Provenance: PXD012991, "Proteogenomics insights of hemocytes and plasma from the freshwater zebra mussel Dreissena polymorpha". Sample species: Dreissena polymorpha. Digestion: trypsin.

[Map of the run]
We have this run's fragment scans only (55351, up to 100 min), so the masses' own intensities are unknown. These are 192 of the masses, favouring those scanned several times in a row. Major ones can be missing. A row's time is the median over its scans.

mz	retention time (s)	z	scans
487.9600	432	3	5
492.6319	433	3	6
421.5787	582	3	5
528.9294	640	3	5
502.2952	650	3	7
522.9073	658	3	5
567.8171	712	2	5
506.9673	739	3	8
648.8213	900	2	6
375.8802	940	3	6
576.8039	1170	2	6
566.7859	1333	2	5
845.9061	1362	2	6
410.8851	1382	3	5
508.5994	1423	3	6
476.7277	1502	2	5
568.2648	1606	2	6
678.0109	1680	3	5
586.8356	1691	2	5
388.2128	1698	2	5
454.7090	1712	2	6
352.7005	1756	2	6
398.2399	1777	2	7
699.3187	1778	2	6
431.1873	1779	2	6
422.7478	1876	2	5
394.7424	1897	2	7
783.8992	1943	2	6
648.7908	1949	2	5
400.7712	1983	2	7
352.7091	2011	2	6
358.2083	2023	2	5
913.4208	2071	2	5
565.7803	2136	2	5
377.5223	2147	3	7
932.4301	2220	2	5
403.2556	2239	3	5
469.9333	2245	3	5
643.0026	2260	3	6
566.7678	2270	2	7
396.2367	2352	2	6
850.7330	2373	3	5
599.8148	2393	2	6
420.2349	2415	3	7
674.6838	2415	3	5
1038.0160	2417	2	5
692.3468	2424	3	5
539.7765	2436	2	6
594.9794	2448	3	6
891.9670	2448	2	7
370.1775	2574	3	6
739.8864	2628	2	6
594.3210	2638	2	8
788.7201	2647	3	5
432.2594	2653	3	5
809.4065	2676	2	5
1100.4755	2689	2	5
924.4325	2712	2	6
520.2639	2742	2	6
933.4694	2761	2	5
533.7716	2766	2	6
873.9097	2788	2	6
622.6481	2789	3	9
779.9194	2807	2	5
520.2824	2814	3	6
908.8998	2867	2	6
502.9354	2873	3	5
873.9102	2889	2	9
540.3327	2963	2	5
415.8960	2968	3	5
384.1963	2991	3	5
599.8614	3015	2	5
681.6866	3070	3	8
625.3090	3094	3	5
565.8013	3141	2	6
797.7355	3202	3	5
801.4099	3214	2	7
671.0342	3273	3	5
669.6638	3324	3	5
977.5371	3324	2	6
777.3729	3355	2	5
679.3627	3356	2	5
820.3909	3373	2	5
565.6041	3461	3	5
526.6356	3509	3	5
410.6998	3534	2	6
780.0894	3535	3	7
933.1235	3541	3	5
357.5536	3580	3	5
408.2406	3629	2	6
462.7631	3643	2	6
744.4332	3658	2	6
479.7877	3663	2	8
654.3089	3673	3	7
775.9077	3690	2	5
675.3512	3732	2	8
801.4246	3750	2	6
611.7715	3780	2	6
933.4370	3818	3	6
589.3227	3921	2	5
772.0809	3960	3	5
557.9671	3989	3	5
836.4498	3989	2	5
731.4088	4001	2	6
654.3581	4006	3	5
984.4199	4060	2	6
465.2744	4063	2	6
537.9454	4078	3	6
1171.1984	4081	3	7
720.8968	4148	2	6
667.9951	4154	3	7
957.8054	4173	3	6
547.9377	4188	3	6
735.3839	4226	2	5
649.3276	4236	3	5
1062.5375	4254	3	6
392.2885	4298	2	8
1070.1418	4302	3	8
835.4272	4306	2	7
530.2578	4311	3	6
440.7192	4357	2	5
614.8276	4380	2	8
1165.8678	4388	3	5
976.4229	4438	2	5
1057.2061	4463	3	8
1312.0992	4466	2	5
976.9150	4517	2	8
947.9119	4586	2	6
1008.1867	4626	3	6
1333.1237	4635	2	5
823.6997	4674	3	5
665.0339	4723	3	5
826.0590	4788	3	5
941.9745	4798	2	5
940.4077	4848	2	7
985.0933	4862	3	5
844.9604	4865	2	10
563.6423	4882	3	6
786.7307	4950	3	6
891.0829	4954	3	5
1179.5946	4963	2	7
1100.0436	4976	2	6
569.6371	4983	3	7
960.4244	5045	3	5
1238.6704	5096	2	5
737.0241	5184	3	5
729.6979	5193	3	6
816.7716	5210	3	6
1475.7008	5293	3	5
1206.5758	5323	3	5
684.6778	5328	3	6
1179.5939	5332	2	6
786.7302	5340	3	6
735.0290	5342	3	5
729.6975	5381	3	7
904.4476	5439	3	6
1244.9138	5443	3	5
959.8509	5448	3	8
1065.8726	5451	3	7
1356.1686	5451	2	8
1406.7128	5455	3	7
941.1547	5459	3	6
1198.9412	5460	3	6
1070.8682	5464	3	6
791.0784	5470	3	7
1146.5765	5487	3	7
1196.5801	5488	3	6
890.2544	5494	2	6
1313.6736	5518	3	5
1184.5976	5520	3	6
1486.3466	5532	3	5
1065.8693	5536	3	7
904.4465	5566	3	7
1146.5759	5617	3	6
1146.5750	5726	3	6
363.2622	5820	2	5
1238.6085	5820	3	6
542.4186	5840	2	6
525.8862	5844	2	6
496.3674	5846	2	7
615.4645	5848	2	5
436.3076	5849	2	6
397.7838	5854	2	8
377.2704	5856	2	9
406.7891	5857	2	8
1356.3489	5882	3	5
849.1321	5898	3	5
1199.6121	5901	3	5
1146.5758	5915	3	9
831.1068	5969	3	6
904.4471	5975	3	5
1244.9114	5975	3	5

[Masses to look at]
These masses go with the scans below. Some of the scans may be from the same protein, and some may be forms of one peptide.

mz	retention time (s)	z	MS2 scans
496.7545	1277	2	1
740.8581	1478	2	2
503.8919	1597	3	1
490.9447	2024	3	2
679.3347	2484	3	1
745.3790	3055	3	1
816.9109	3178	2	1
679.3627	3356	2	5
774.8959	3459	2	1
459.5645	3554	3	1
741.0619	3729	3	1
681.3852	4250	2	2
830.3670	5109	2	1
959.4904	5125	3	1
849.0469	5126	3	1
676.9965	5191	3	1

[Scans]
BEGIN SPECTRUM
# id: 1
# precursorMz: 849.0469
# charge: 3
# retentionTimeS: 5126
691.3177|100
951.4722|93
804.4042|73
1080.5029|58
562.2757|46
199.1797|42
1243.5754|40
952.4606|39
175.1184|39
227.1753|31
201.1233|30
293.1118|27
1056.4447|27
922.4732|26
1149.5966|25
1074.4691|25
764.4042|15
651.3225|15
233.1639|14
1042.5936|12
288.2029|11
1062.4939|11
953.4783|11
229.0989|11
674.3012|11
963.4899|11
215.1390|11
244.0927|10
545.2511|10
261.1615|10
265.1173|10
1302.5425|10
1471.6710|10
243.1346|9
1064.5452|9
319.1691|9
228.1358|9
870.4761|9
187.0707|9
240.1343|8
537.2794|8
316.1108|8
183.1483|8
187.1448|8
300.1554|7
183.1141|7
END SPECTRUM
Peaks accounted for: 175.1184: y1, 187.0707: internal-AD, 199.1797: a2, 215.1390: internal-IE-28, 227.1753: b2, 229.0989: internal-PM, 233.1639: internal-FI-28, 243.1346: internal-IE, 244.0927: internal-EN, 261.1615: internal-FI, 265.1173: internal-YE-28, 288.2029: y2, 293.1118: internal-YE, 300.1554: internal-IAD, 316.1108: internal-ADE, 545.2511: y4-17, 562.2757: y4, 691.3177: y5, 804.4042: y6, 951.4722: y7, 1056.4447: b11-18, 1062.4939: y8-18, 1243.5754: y9, 1302.5425: b13, 1471.6710: y11
Likeliest peptide: LIADEDAGSDSPMYEFIENC(cam)LR
Confidence: 90%
From: Coatomer subunit gamma (DPMN_129937, A0A9D4JYQ5)

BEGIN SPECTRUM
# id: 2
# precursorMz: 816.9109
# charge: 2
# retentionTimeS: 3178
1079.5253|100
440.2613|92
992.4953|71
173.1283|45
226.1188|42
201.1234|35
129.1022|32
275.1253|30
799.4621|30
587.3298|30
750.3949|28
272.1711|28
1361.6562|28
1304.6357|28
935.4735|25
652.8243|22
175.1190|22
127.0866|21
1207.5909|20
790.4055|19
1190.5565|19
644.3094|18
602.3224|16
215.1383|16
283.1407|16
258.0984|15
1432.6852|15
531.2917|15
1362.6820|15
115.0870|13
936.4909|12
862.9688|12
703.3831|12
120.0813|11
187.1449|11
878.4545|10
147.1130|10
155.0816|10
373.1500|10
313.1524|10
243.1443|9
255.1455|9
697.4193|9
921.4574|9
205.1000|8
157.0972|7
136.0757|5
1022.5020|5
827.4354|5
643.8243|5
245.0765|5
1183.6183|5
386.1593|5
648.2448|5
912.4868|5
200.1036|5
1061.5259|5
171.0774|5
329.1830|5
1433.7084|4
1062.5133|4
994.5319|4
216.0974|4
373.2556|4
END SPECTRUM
Peaks accounted for: 120.0813: Imm-F, 127.0866: internal-GP-28, 136.0757: Imm-Y, 155.0816: internal-GP, 173.1283: a2, 175.1190: y1, 201.1234: b2, 216.0974: internal-QS, 226.1188: internal-PQ, 255.1455: y2-17, 272.1711: y2, 283.1407: internal-GPQ, 313.1524: internal-PQS, 329.1830: b4, 440.2613: y4, 587.3298: y5, 643.8243: y12-18(2+), 644.3094: y12-17(2+), 652.8243: y12(2+), 750.3949: y6, 878.4545: y7, 935.4735: y8, 992.4953: y9, 1061.5259: y10-18, 1062.5133: y10-17, 1079.5253: y10, 1190.5565: y11-17, 1207.5909: y11, 1304.6357: y12, 1361.6562: b14, 1432.6852: y14
Likeliest peptide: SLAGPQSGGQYFPAPR
Confidence: 99%
From: K Homology domain-containing protein (DPMN_139312, A0A9D4G8X1)

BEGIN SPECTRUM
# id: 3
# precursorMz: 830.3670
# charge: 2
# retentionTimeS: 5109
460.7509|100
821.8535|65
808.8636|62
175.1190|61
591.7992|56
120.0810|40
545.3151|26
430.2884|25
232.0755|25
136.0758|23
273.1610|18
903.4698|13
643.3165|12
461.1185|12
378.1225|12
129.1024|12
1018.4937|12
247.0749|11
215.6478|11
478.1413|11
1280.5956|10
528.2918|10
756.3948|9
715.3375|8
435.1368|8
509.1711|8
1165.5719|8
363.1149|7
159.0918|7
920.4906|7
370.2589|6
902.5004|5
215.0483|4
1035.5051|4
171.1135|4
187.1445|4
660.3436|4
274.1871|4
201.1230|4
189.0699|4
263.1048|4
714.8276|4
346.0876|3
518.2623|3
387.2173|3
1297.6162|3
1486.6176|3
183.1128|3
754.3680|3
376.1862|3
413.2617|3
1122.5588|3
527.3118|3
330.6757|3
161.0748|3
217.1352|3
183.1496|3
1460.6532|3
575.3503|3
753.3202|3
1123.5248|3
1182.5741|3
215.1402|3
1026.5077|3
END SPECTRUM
Peaks accounted for: 120.0810: Imm-F, 175.1190: y1, 232.0755: b2, 247.0749: internal-MD, 263.1048: internal-DF, 363.1149: b3, 376.1862: internal-DFL, 387.2173: y6(2+), 413.2617: y3-17, 430.2884: y3, 460.7509: y7(2+), 478.1413: b4, 509.1711: internal-MDFD, 518.2623: y8(2+), 528.2918: y4-17, 545.3151: y4, 591.7992: y9(2+), 643.3165: y5-17, 660.3436: y5, 714.8276: y11(2+), 756.3948: y6-17, 821.8535: p-17(2+), 903.4698: y7-17, 920.4906: y7, 1018.4937: y8-17, 1165.5719: y9-17, 1280.5956: y10-17, 1297.6162: y10
Likeliest peptide: (carb)-GMMDFDFLDDVRR
Confidence: 55%
From: Signal peptidase complex catalytic subunit SEC11 (DPMN_089316, A0A9D4QXB6), if the peptide is right

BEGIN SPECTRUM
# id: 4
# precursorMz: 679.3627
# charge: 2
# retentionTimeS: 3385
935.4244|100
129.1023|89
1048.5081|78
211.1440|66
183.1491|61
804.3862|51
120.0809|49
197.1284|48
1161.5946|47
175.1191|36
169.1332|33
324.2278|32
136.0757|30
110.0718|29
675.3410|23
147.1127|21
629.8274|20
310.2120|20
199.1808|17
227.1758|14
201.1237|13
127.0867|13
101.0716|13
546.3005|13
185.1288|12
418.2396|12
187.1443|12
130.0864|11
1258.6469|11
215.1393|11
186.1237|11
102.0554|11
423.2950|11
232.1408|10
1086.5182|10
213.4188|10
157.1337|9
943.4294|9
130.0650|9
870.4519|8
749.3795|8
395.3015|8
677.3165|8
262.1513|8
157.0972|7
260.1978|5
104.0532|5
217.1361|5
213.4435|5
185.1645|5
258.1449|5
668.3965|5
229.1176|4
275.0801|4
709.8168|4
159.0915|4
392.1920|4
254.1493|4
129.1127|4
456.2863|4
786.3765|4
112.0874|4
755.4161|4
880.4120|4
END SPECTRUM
Peaks accounted for: 101.0716: Imm-Q, 102.0554: Imm-E, 104.0532: Imm-M, 112.0874: Imm-R-17, 129.1023: internal-GV-28, 129.1127: Imm-R, 157.0972: internal-GV, 169.1332: a2, 175.1191: y1, 183.1491: internal-PL-28, 197.1284: b2, 199.1808: internal-LL-28, 211.1440: internal-PL, 227.1758: internal-LL, 262.1513: y2, 310.2120: b3, 324.2278: internal-PLL, 395.3015: a4, 418.2396: y4, 423.2950: b4, 546.3005: y5, 629.8274: y11(2+), 675.3410: y6, 786.3765: y7-18, 804.3862: y7, 935.4244: y8, 1048.5081: y9, 1161.5946: y10, 1258.6469: y11
Likeliest peptide: VPLLMEEQGVSR
Confidence: 99%
From: CTP synthase (DPMN_056411, A0A9D4CRP4)

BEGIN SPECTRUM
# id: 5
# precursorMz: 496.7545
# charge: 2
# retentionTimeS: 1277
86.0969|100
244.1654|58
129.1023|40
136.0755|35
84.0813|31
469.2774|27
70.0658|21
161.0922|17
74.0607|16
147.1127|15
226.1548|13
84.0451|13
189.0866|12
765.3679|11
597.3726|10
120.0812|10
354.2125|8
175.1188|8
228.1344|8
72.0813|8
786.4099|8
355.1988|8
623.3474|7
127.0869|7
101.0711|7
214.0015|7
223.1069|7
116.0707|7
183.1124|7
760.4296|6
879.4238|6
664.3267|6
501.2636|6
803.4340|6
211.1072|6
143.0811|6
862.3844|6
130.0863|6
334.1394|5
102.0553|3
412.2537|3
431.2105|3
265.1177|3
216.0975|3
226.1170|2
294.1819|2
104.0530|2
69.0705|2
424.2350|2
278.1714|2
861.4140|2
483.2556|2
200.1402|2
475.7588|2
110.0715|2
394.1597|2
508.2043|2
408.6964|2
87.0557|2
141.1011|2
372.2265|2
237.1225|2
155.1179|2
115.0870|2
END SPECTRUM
Peaks accounted for: 70.0658: Imm-P, 74.0607: Imm-T, 84.0451: Imm-E-18, 84.0813: Imm-K-17, 86.0969: Imm-L/I, 87.0557: Imm-N, 101.0711: Imm-Q, 102.0553: Imm-E, 129.1023: y1-18, 130.0863: y1-17, 136.0755: Imm-Y, 147.1127: y1, 200.1402: a2, 211.1072: b2-17, 216.0975: internal-NT, 226.1170: internal-QP, 226.1548: y2-18, 228.1344: b2, 237.1225: internal-TY-28, 244.1654: y2, 265.1177: internal-TY, 354.2125: y3-18, 355.1988: y3-17, 372.2265: y3, 394.1597: internal-TYE, 431.2105: y7-18(2+), 483.2556: y4-18, 501.2636: y4, 508.2043: internal-NTYE, 664.3267: y5, 765.3679: y6, 861.4140: y7-18, 862.3844: y7-17, 879.4238: y7
Likeliest peptide: INTYEQPK
Confidence: 99%
From: FAS1 domain-containing protein (DPMN_084567, A0A9D3YET0)

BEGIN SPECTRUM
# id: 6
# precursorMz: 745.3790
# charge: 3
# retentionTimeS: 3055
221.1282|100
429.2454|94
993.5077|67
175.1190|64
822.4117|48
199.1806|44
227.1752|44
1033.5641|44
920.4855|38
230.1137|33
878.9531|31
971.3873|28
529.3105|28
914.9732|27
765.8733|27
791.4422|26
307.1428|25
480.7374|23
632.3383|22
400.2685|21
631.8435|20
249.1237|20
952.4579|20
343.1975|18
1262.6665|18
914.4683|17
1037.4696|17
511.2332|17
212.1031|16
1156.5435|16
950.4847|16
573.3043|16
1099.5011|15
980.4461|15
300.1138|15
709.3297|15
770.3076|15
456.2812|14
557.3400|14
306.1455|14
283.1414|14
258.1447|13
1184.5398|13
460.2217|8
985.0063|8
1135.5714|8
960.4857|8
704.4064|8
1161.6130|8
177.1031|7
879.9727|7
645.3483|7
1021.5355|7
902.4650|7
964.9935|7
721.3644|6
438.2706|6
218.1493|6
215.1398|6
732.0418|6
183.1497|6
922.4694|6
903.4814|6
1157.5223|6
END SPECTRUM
Peaks accounted for: 175.1190: y1, 212.1031: internal-GTA-18, 221.1282: a2, 230.1137: internal-GTA, 249.1237: b2, 306.1455: b3, 343.1975: internal-GTAI, 400.2685: y3, 460.2217: b5-18, 480.7374: y7(2+), 529.3105: y4, 573.3043: b6-18, 704.4064: b7, 709.3297: y11(2+), 765.8733: y12(2+), 822.4117: y13(2+), 878.9531: y14(2+), 914.4683: y15(2+), 914.9732: y15(2+) isotope, 964.9935: y16(2+), 985.0063: y17-17(2+), 993.5077: y17(2+)
Likeliest peptide: TFGTAIIIVNEDC(cam)RDEPKR
Confidence: 99%
From: Caspase family p20 domain-containing protein (DPMN_114959, A0A9D4KL35)

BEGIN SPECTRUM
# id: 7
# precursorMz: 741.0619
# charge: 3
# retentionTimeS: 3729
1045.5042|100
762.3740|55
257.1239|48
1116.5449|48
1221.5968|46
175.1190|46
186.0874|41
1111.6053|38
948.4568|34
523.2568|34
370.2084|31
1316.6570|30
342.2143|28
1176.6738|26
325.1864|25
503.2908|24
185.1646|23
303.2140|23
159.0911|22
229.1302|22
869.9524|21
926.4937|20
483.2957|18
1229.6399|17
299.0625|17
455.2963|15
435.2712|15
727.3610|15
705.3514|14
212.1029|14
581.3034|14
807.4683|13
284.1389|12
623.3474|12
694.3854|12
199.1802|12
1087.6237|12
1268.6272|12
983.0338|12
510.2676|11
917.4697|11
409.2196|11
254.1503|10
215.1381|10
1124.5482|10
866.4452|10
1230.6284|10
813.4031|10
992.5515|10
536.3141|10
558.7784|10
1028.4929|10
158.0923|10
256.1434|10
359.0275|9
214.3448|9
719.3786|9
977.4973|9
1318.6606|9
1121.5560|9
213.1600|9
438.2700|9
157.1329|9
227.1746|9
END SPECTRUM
Peaks accounted for: 158.0923: a3, 159.0911: Imm-W, 175.1190: y1, 186.0874: b3, 199.1802: internal-LL-28, 215.1381: internal-IT, 227.1746: internal-LL, 229.1302: a4, 256.1434: internal-PW-28, 257.1239: b4, 284.1389: internal-PW, 303.2140: y2, 342.2143: a5, 370.2084: b5, 409.2196: internal-AHSI, 455.2963: a6, 483.2957: b6, 503.2908: y4, 523.2568: y9(2+), 558.7784: y10(2+), 705.3514: y6, 727.3610: y13(2+), 762.3740: y7, 813.4031: y15(2+), 869.9524: y16(2+), 926.4937: y17(2+), 948.4568: y8, 983.0338: y18(2+), 992.5515: b11, 1028.4929: y9-17, 1045.5042: y9, 1087.6237: b12-18, 1116.5449: y10, 1176.6738: b13, 1229.6399: y11, 1316.6570: y12
Likeliest peptide: GGAALLITAHSIAPWGSDAEKR
Confidence: 99%
From: Poly [ADP-ribose] polymerase (DPMN_086853, A0A9D4KS60)

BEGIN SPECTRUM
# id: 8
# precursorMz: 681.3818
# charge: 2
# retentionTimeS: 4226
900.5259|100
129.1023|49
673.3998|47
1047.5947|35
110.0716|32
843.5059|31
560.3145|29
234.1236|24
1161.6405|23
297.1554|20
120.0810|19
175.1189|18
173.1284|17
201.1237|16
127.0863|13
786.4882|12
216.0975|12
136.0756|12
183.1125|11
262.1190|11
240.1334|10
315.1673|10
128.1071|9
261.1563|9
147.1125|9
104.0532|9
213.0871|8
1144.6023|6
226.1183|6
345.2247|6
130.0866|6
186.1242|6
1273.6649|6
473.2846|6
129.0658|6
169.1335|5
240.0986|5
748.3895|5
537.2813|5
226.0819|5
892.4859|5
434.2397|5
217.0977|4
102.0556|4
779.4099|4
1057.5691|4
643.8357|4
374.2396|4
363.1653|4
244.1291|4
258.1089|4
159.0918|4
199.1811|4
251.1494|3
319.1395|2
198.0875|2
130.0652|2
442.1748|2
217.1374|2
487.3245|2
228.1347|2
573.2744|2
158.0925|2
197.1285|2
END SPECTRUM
Peaks accounted for: 120.0810: Imm-F, 158.0925: y1-17, 173.1284: a2, 175.1189: y1, 183.1125: b2-18, 198.0875: internal-TN-18, 201.1237: b2, 216.0975: internal-TN, 228.1347: internal-GGI, 234.1236: internal-NF-28, 262.1190: internal-NF, 297.1554: b3-18, 315.1673: b3, 319.1395: internal-NFG, 345.2247: y3, 363.1653: internal-TNF, 473.2846: y4, 560.3145: y5, 673.3998: y6, 786.4882: y7, 843.5059: y8, 900.5259: y9, 1047.5947: y10, 1144.6023: y11-17, 1161.6405: y11
Likeliest peptide: VTNFGGILSQGLR
Confidence: 99%
From: Poly [ADP-ribose] polymerase (DPMN_086853, A0A9D4KS60)

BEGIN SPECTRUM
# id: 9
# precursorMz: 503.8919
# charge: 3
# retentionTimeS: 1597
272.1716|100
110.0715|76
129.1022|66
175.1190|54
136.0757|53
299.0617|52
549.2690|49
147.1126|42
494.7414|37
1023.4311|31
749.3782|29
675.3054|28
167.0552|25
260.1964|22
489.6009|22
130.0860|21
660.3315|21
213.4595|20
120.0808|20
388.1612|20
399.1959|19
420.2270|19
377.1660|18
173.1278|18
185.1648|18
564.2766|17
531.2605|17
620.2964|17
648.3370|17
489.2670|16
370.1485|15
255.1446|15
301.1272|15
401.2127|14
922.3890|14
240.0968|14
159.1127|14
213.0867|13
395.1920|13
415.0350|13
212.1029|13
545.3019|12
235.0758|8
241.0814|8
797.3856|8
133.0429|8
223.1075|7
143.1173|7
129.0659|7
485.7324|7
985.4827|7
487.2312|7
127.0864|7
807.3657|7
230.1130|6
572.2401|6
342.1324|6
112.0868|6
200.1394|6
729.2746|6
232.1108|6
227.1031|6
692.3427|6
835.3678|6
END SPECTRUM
Peaks accounted for: 110.0715: Imm-H, 112.0868: Imm-R-17, 136.0757: Imm-Y, 159.1127: a2, 175.1190: y1, 255.1446: y2-17, 272.1716: y2, 370.1485: internal-SYH-18, 388.1612: internal-SYH, 401.2127: y3, 487.2312: b4, 564.2766: y4, 572.2401: y9-17(2+), 675.3054: y5-17, 692.3427: y5, 807.3657: y6, 922.3890: y7, 1023.4311: y8
Likeliest peptide: VSYHTDDQYEPR
Confidence: 99%
From: K Homology domain-containing protein (DPMN_139312, A0A9D4G8X1)

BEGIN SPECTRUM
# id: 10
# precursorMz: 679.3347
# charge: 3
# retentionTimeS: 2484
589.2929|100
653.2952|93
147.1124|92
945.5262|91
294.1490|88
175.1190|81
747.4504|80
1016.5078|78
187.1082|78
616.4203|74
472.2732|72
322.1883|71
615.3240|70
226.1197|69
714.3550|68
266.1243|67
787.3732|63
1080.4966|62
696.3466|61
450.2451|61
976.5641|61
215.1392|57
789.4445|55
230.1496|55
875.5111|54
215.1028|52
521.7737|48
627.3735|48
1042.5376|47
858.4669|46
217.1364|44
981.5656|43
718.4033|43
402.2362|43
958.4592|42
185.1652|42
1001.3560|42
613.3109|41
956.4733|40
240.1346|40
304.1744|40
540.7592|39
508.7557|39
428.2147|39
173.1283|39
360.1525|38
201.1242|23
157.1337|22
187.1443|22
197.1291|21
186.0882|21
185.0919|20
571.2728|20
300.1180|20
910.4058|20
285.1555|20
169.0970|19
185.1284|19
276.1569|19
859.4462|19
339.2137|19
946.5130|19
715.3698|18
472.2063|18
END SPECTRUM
Peaks accounted for: 147.1124: y1, 157.1337: a2, 185.1284: b2, 230.1496: y2-64, 294.1490: y2, 300.1180: internal-PSD, 304.1744: b3-18, 322.1883: b3, 360.1525: internal-PFD, 428.2147: internal-PSDK, 450.2451: b4, 508.7557: y9-64(2+), 540.7592: y9(2+), 589.2929: y5-64, 613.3109: b5, 653.2952: y5, 696.3466: b6-18, 714.3550: b6, 956.4733: b8, 1016.5078: y9-64, 1080.4966: y9
Likeliest peptide: ALHQYTLEPSDKPFDM(ox)K
Confidence: 99%
From: Coatomer subunit gamma (DPMN_129937, A0A9D4JYQ5)

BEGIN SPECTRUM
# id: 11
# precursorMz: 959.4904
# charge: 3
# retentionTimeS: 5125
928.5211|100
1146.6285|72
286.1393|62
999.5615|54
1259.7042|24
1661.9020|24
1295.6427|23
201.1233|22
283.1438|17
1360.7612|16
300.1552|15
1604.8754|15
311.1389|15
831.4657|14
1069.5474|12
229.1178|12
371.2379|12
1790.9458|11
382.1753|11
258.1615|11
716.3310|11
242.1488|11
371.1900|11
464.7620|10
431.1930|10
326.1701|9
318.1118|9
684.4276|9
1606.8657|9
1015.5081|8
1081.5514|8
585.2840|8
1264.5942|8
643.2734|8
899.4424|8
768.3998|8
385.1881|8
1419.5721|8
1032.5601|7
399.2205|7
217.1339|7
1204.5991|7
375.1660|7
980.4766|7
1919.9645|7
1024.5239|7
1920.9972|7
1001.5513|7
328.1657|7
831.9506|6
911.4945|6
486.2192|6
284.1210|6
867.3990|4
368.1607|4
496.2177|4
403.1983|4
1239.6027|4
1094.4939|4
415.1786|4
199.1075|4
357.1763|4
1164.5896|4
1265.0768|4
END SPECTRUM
Peaks accounted for: 199.1075: internal-PT, 201.1233: internal-DI-28, 229.1178: internal-DI, 242.1488: internal-LQ, 284.1210: internal-EGP, 286.1393: b3, 300.1552: internal-ADI, 318.1118: internal-ADM, 371.1900: internal-LQE, 399.2205: b4, 403.1983: internal-GPFT, 415.1786: internal-DIAD, 431.1930: internal-IADM, 464.7620: y8(2+), 585.2840: b6, 716.3310: b7, 831.4657: y7, 911.4945: y8-17, 928.5211: y8, 999.5615: y9, 1015.5081: y18-18(2+), 1024.5239: y18(2+), 1146.6285: y10, 1239.6027: y22(2+), 1259.7042: y11, 1360.7612: y12, 1604.8754: y14, 1661.9020: y15, 1790.9458: y16, 1919.9645: y17
Likeliest peptide: VADIADMLQEEGPFTLFAPTNEALKR
Confidence: 99%
From: FAS1 domain-containing protein (DPMN_084567, A0A9D3YET0)

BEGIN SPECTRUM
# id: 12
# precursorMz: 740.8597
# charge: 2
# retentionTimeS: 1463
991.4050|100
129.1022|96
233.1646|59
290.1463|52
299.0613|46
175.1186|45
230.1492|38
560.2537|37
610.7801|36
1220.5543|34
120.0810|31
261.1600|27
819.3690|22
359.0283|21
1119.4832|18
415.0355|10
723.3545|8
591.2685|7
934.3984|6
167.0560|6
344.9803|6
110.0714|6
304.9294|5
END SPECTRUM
Peaks accounted for: 120.0810: Imm-F, 175.1186: y1, 230.1492: internal-TK, 233.1646: a2, 261.1600: b2, 290.1463: y2, 560.2537: y10(2+), 591.2685: y5, 610.7801: y11(2+), 819.3690: y7, 934.3984: y8, 991.4050: y9, 1119.4832: y10, 1220.5543: y11
Likeliest peptide: FLTKGDNNSVDDR
Confidence: 90%
From: Signal peptidase complex catalytic subunit SEC11 (DPMN_089316, A0A9D4QXB6)

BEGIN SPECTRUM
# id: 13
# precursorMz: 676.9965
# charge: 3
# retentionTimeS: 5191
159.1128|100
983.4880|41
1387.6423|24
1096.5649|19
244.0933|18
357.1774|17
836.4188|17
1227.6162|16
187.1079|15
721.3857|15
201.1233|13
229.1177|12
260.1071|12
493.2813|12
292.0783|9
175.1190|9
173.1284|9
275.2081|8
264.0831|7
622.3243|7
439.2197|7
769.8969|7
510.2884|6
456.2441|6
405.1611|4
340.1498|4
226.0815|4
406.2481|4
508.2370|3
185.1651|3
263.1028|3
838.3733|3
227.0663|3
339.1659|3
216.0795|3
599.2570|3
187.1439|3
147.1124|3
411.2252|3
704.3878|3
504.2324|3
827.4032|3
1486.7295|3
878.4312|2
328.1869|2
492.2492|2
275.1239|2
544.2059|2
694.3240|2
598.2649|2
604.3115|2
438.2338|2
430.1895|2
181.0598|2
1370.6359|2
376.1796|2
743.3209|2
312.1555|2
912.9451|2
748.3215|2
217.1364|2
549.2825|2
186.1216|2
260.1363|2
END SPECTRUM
Peaks accounted for: 147.1124: y1, 159.1128: a2, 187.1079: b2, 201.1233: internal-DL-28, 229.1177: internal-DL, 244.0933: internal-QD, 260.1071: internal-VC(cam), 263.1028: internal-FD, 264.0831: internal-C(cam)M-28, 275.2081: y2, 292.0783: internal-C(cam)M, 328.1869: internal-DLV, 357.1774: internal-QDL, 405.1611: internal-C(cam)MI, 406.2481: y3, 430.1895: b4, 456.2441: internal-VQDL, 492.2492: y8(2+), 493.2813: y4, 504.2324: internal-LVC(cam)M, 604.3115: y5-18, 622.3243: y5, 694.3240: y11(2+), 721.3857: y6, 836.4188: y7, 912.9451: y15-18(2+), 983.4880: y8, 1096.5649: y9, 1227.6162: y10, 1387.6423: y11
Likeliest peptide: SVQDLVC(cam)MIFDVESMKK
Confidence: 99%
From: Poly [ADP-ribose] polymerase (DPMN_086853, A0A9D4KS60)

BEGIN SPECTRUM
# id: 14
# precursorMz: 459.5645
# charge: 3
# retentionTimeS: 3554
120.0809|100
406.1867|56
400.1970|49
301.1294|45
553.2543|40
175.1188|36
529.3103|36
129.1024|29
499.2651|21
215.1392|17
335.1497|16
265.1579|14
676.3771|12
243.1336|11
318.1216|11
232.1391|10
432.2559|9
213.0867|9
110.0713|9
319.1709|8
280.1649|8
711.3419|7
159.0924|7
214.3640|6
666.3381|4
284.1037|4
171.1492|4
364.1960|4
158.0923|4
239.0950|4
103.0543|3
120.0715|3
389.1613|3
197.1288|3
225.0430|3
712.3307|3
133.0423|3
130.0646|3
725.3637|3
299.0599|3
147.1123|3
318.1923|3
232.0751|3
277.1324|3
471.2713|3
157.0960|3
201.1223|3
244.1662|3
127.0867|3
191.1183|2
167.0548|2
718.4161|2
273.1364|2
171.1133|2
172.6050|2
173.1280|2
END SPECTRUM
Peaks accounted for: 110.0713: Imm-H, 120.0809: Imm-F, 133.0423: Imm-C(cam), 158.0923: y1-17, 175.1188: y1, 197.1288: internal-VP, 213.0867: internal-PD, 232.0751: internal-AC(cam), 273.1364: a2, 277.1324: y4(2+), 301.1294: b2, 318.1216: y2-17, 335.1497: y2, 389.1613: y3-17, 400.1970: b3, 406.1867: y3, 471.2713: a4, 499.2651: b4, 553.2543: y4, 666.3381: y5, 711.3419: b6
Likeliest peptide: YHVVPDLFAC(cam)R
Confidence: 99%
From: FAS1 domain-containing protein (DPMN_084567, A0A9D3YET0)

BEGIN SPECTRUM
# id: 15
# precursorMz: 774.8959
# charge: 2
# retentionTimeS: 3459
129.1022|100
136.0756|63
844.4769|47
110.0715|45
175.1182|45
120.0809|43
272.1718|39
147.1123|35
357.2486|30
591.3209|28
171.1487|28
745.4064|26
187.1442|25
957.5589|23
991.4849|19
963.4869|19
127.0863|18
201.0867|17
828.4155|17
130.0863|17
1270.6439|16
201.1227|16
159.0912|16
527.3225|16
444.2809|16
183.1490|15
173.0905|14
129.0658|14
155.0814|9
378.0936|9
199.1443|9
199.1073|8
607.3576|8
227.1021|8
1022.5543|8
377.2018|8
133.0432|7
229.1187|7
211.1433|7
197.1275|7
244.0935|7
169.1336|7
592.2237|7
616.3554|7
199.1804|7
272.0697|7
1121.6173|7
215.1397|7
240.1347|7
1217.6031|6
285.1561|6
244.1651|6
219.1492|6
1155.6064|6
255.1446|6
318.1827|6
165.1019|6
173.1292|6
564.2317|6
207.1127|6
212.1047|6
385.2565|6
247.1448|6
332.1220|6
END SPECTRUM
Peaks accounted for: 129.1022: y1-18, 130.0863: y1-17, 147.1123: y1, 187.1442: a2, 197.1275: b2-18, 215.1397: b2, 357.2486: y3, 378.0936: internal-DDM(ox), 444.2809: y4, 564.2317: a5, 592.2237: b5, 745.4064: y7, 844.4769: y8, 957.5589: y9, 1270.6439: y12-64
Likeliest peptide: LTDDM(ox)IVETASPLK
Confidence: 99%
From: FAS1 domain-containing protein (DPMN_084567, A0A9D3YET0)

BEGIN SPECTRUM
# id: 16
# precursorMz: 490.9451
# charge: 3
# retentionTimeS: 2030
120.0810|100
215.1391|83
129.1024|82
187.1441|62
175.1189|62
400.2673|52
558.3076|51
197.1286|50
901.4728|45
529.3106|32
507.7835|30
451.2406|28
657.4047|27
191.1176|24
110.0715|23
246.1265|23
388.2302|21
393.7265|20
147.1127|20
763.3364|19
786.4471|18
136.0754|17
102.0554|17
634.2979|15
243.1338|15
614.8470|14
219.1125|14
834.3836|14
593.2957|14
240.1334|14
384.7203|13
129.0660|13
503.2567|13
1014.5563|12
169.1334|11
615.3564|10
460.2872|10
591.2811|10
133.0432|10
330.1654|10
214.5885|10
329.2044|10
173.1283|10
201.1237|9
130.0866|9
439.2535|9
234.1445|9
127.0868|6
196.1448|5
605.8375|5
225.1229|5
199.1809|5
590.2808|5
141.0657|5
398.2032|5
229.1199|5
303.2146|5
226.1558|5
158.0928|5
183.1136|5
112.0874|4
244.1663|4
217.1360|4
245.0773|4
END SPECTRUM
Peaks accounted for: 102.0554: a1, 112.0874: Imm-R-17, 158.0928: y1-17, 175.1189: y1, 201.1237: internal-LD-28, 215.1391: a2, 225.1229: b2-18, 226.1558: internal-PK, 229.1199: internal-LD, 243.1338: b2, 245.0773: internal-DE, 303.2146: y2, 329.2044: y5(2+), 330.1654: internal-TLD, 384.7203: y6-18(2+), 393.7265: y6(2+), 400.2673: y3, 439.2535: b4-18, 451.2406: y7(2+), 507.7835: y8(2+), 529.3106: y4, 558.3076: y9(2+), 605.8375: y10-18(2+), 614.8470: y10(2+), 657.4047: y5, 786.4471: y6, 901.4728: y7, 1014.5563: y8
Likeliest peptide: ELLTLDEKEPKR
Confidence: 99%
From: Small ribosomal subunit protein uS4 (DPMN_034282, A0A9D4M6J5)

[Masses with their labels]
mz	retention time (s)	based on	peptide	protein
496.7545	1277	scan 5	INTYEQPK	FAS1 domain-containing protein (A0A9D3YET0)
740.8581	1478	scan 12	FLTKGDNNSVDDR	Signal peptidase complex catalytic subunit SEC11 (A0A9D4QXB6)
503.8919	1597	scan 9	VSYHTDDQYEPR	K Homology domain-containing protein (A0A9D4G8X1)
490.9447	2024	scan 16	ELLTLDEKEPKR	Small ribosomal subunit protein uS4 (A0A9D4M6J5)
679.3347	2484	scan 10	ALHQYTLEPSDKPFDM(ox)K	Coatomer subunit gamma (A0A9D4JYQ5)
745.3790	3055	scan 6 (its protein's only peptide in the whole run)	TFGTAIIIVNEDC(cam)RDEPKR	Caspase family p20 domain-containing protein (A0A9D4KL35) (rests on one peptide)
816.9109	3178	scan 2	SLAGPQSGGQYFPAPR	K Homology domain-containing protein (A0A9D4G8X1)
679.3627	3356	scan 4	VPLLMEEQGVSR	CTP synthase (A0A9D4CRP4)
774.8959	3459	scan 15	LTDDM(ox)IVETASPLK	FAS1 domain-containing protein (A0A9D3YET0)
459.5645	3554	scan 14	YHVVPDLFAC(cam)R	FAS1 domain-containing protein (A0A9D3YET0)
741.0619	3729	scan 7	GGAALLITAHSIAPWGSDAEKR	Poly [ADP-ribose] polymerase (A0A9D4KS60)
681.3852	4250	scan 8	VTNFGGILSQGLR	Poly [ADP-ribose] polymerase (A0A9D4KS60)
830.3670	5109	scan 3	(carb)-GMMDFDFLDDVRR (uncertain)	Signal peptidase complex catalytic subunit SEC11 (A0A9D4QXB6), if the peptide is right
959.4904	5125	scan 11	VADIADMLQEEGPFTLFAPTNEALKR	FAS1 domain-containing protein (A0A9D3YET0)
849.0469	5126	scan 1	LIADEDAGSDSPMYEFIENC(cam)LR	Coatomer subunit gamma (A0A9D4JYQ5)
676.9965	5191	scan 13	SVQDLVC(cam)MIFDVESMKK	Poly [ADP-ribose] polymerase (A0A9D4KS60)

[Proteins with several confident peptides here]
- Scans 1 and 10: 2 peptides of Coatomer subunit gamma (DPMN_129937, A0A9D4JYQ5). These scans cover residues 187-208 and 509-525 of its 828 residues.
- Scans 2 and 9: 2 peptides of K Homology domain-containing protein (DPMN_139312, A0A9D4G8X1). These scans cover residues 131-146 and 263-274 of its 455 residues.
- Scans 5, 11, 14 and 15: 4 peptides of FAS1 domain-containing protein (DPMN_084567, A0A9D3YET0). These scans cover residues 303-316, 321-328, 564-574 and 658-683 of its 794 residues.
- Scans 7, 8 and 13: 3 peptides of Poly [ADP-ribose] polymerase (DPMN_086853, A0A9D4KS60). These scans cover residues 459-480, 659-675 and 855-867 of its 1001 residues.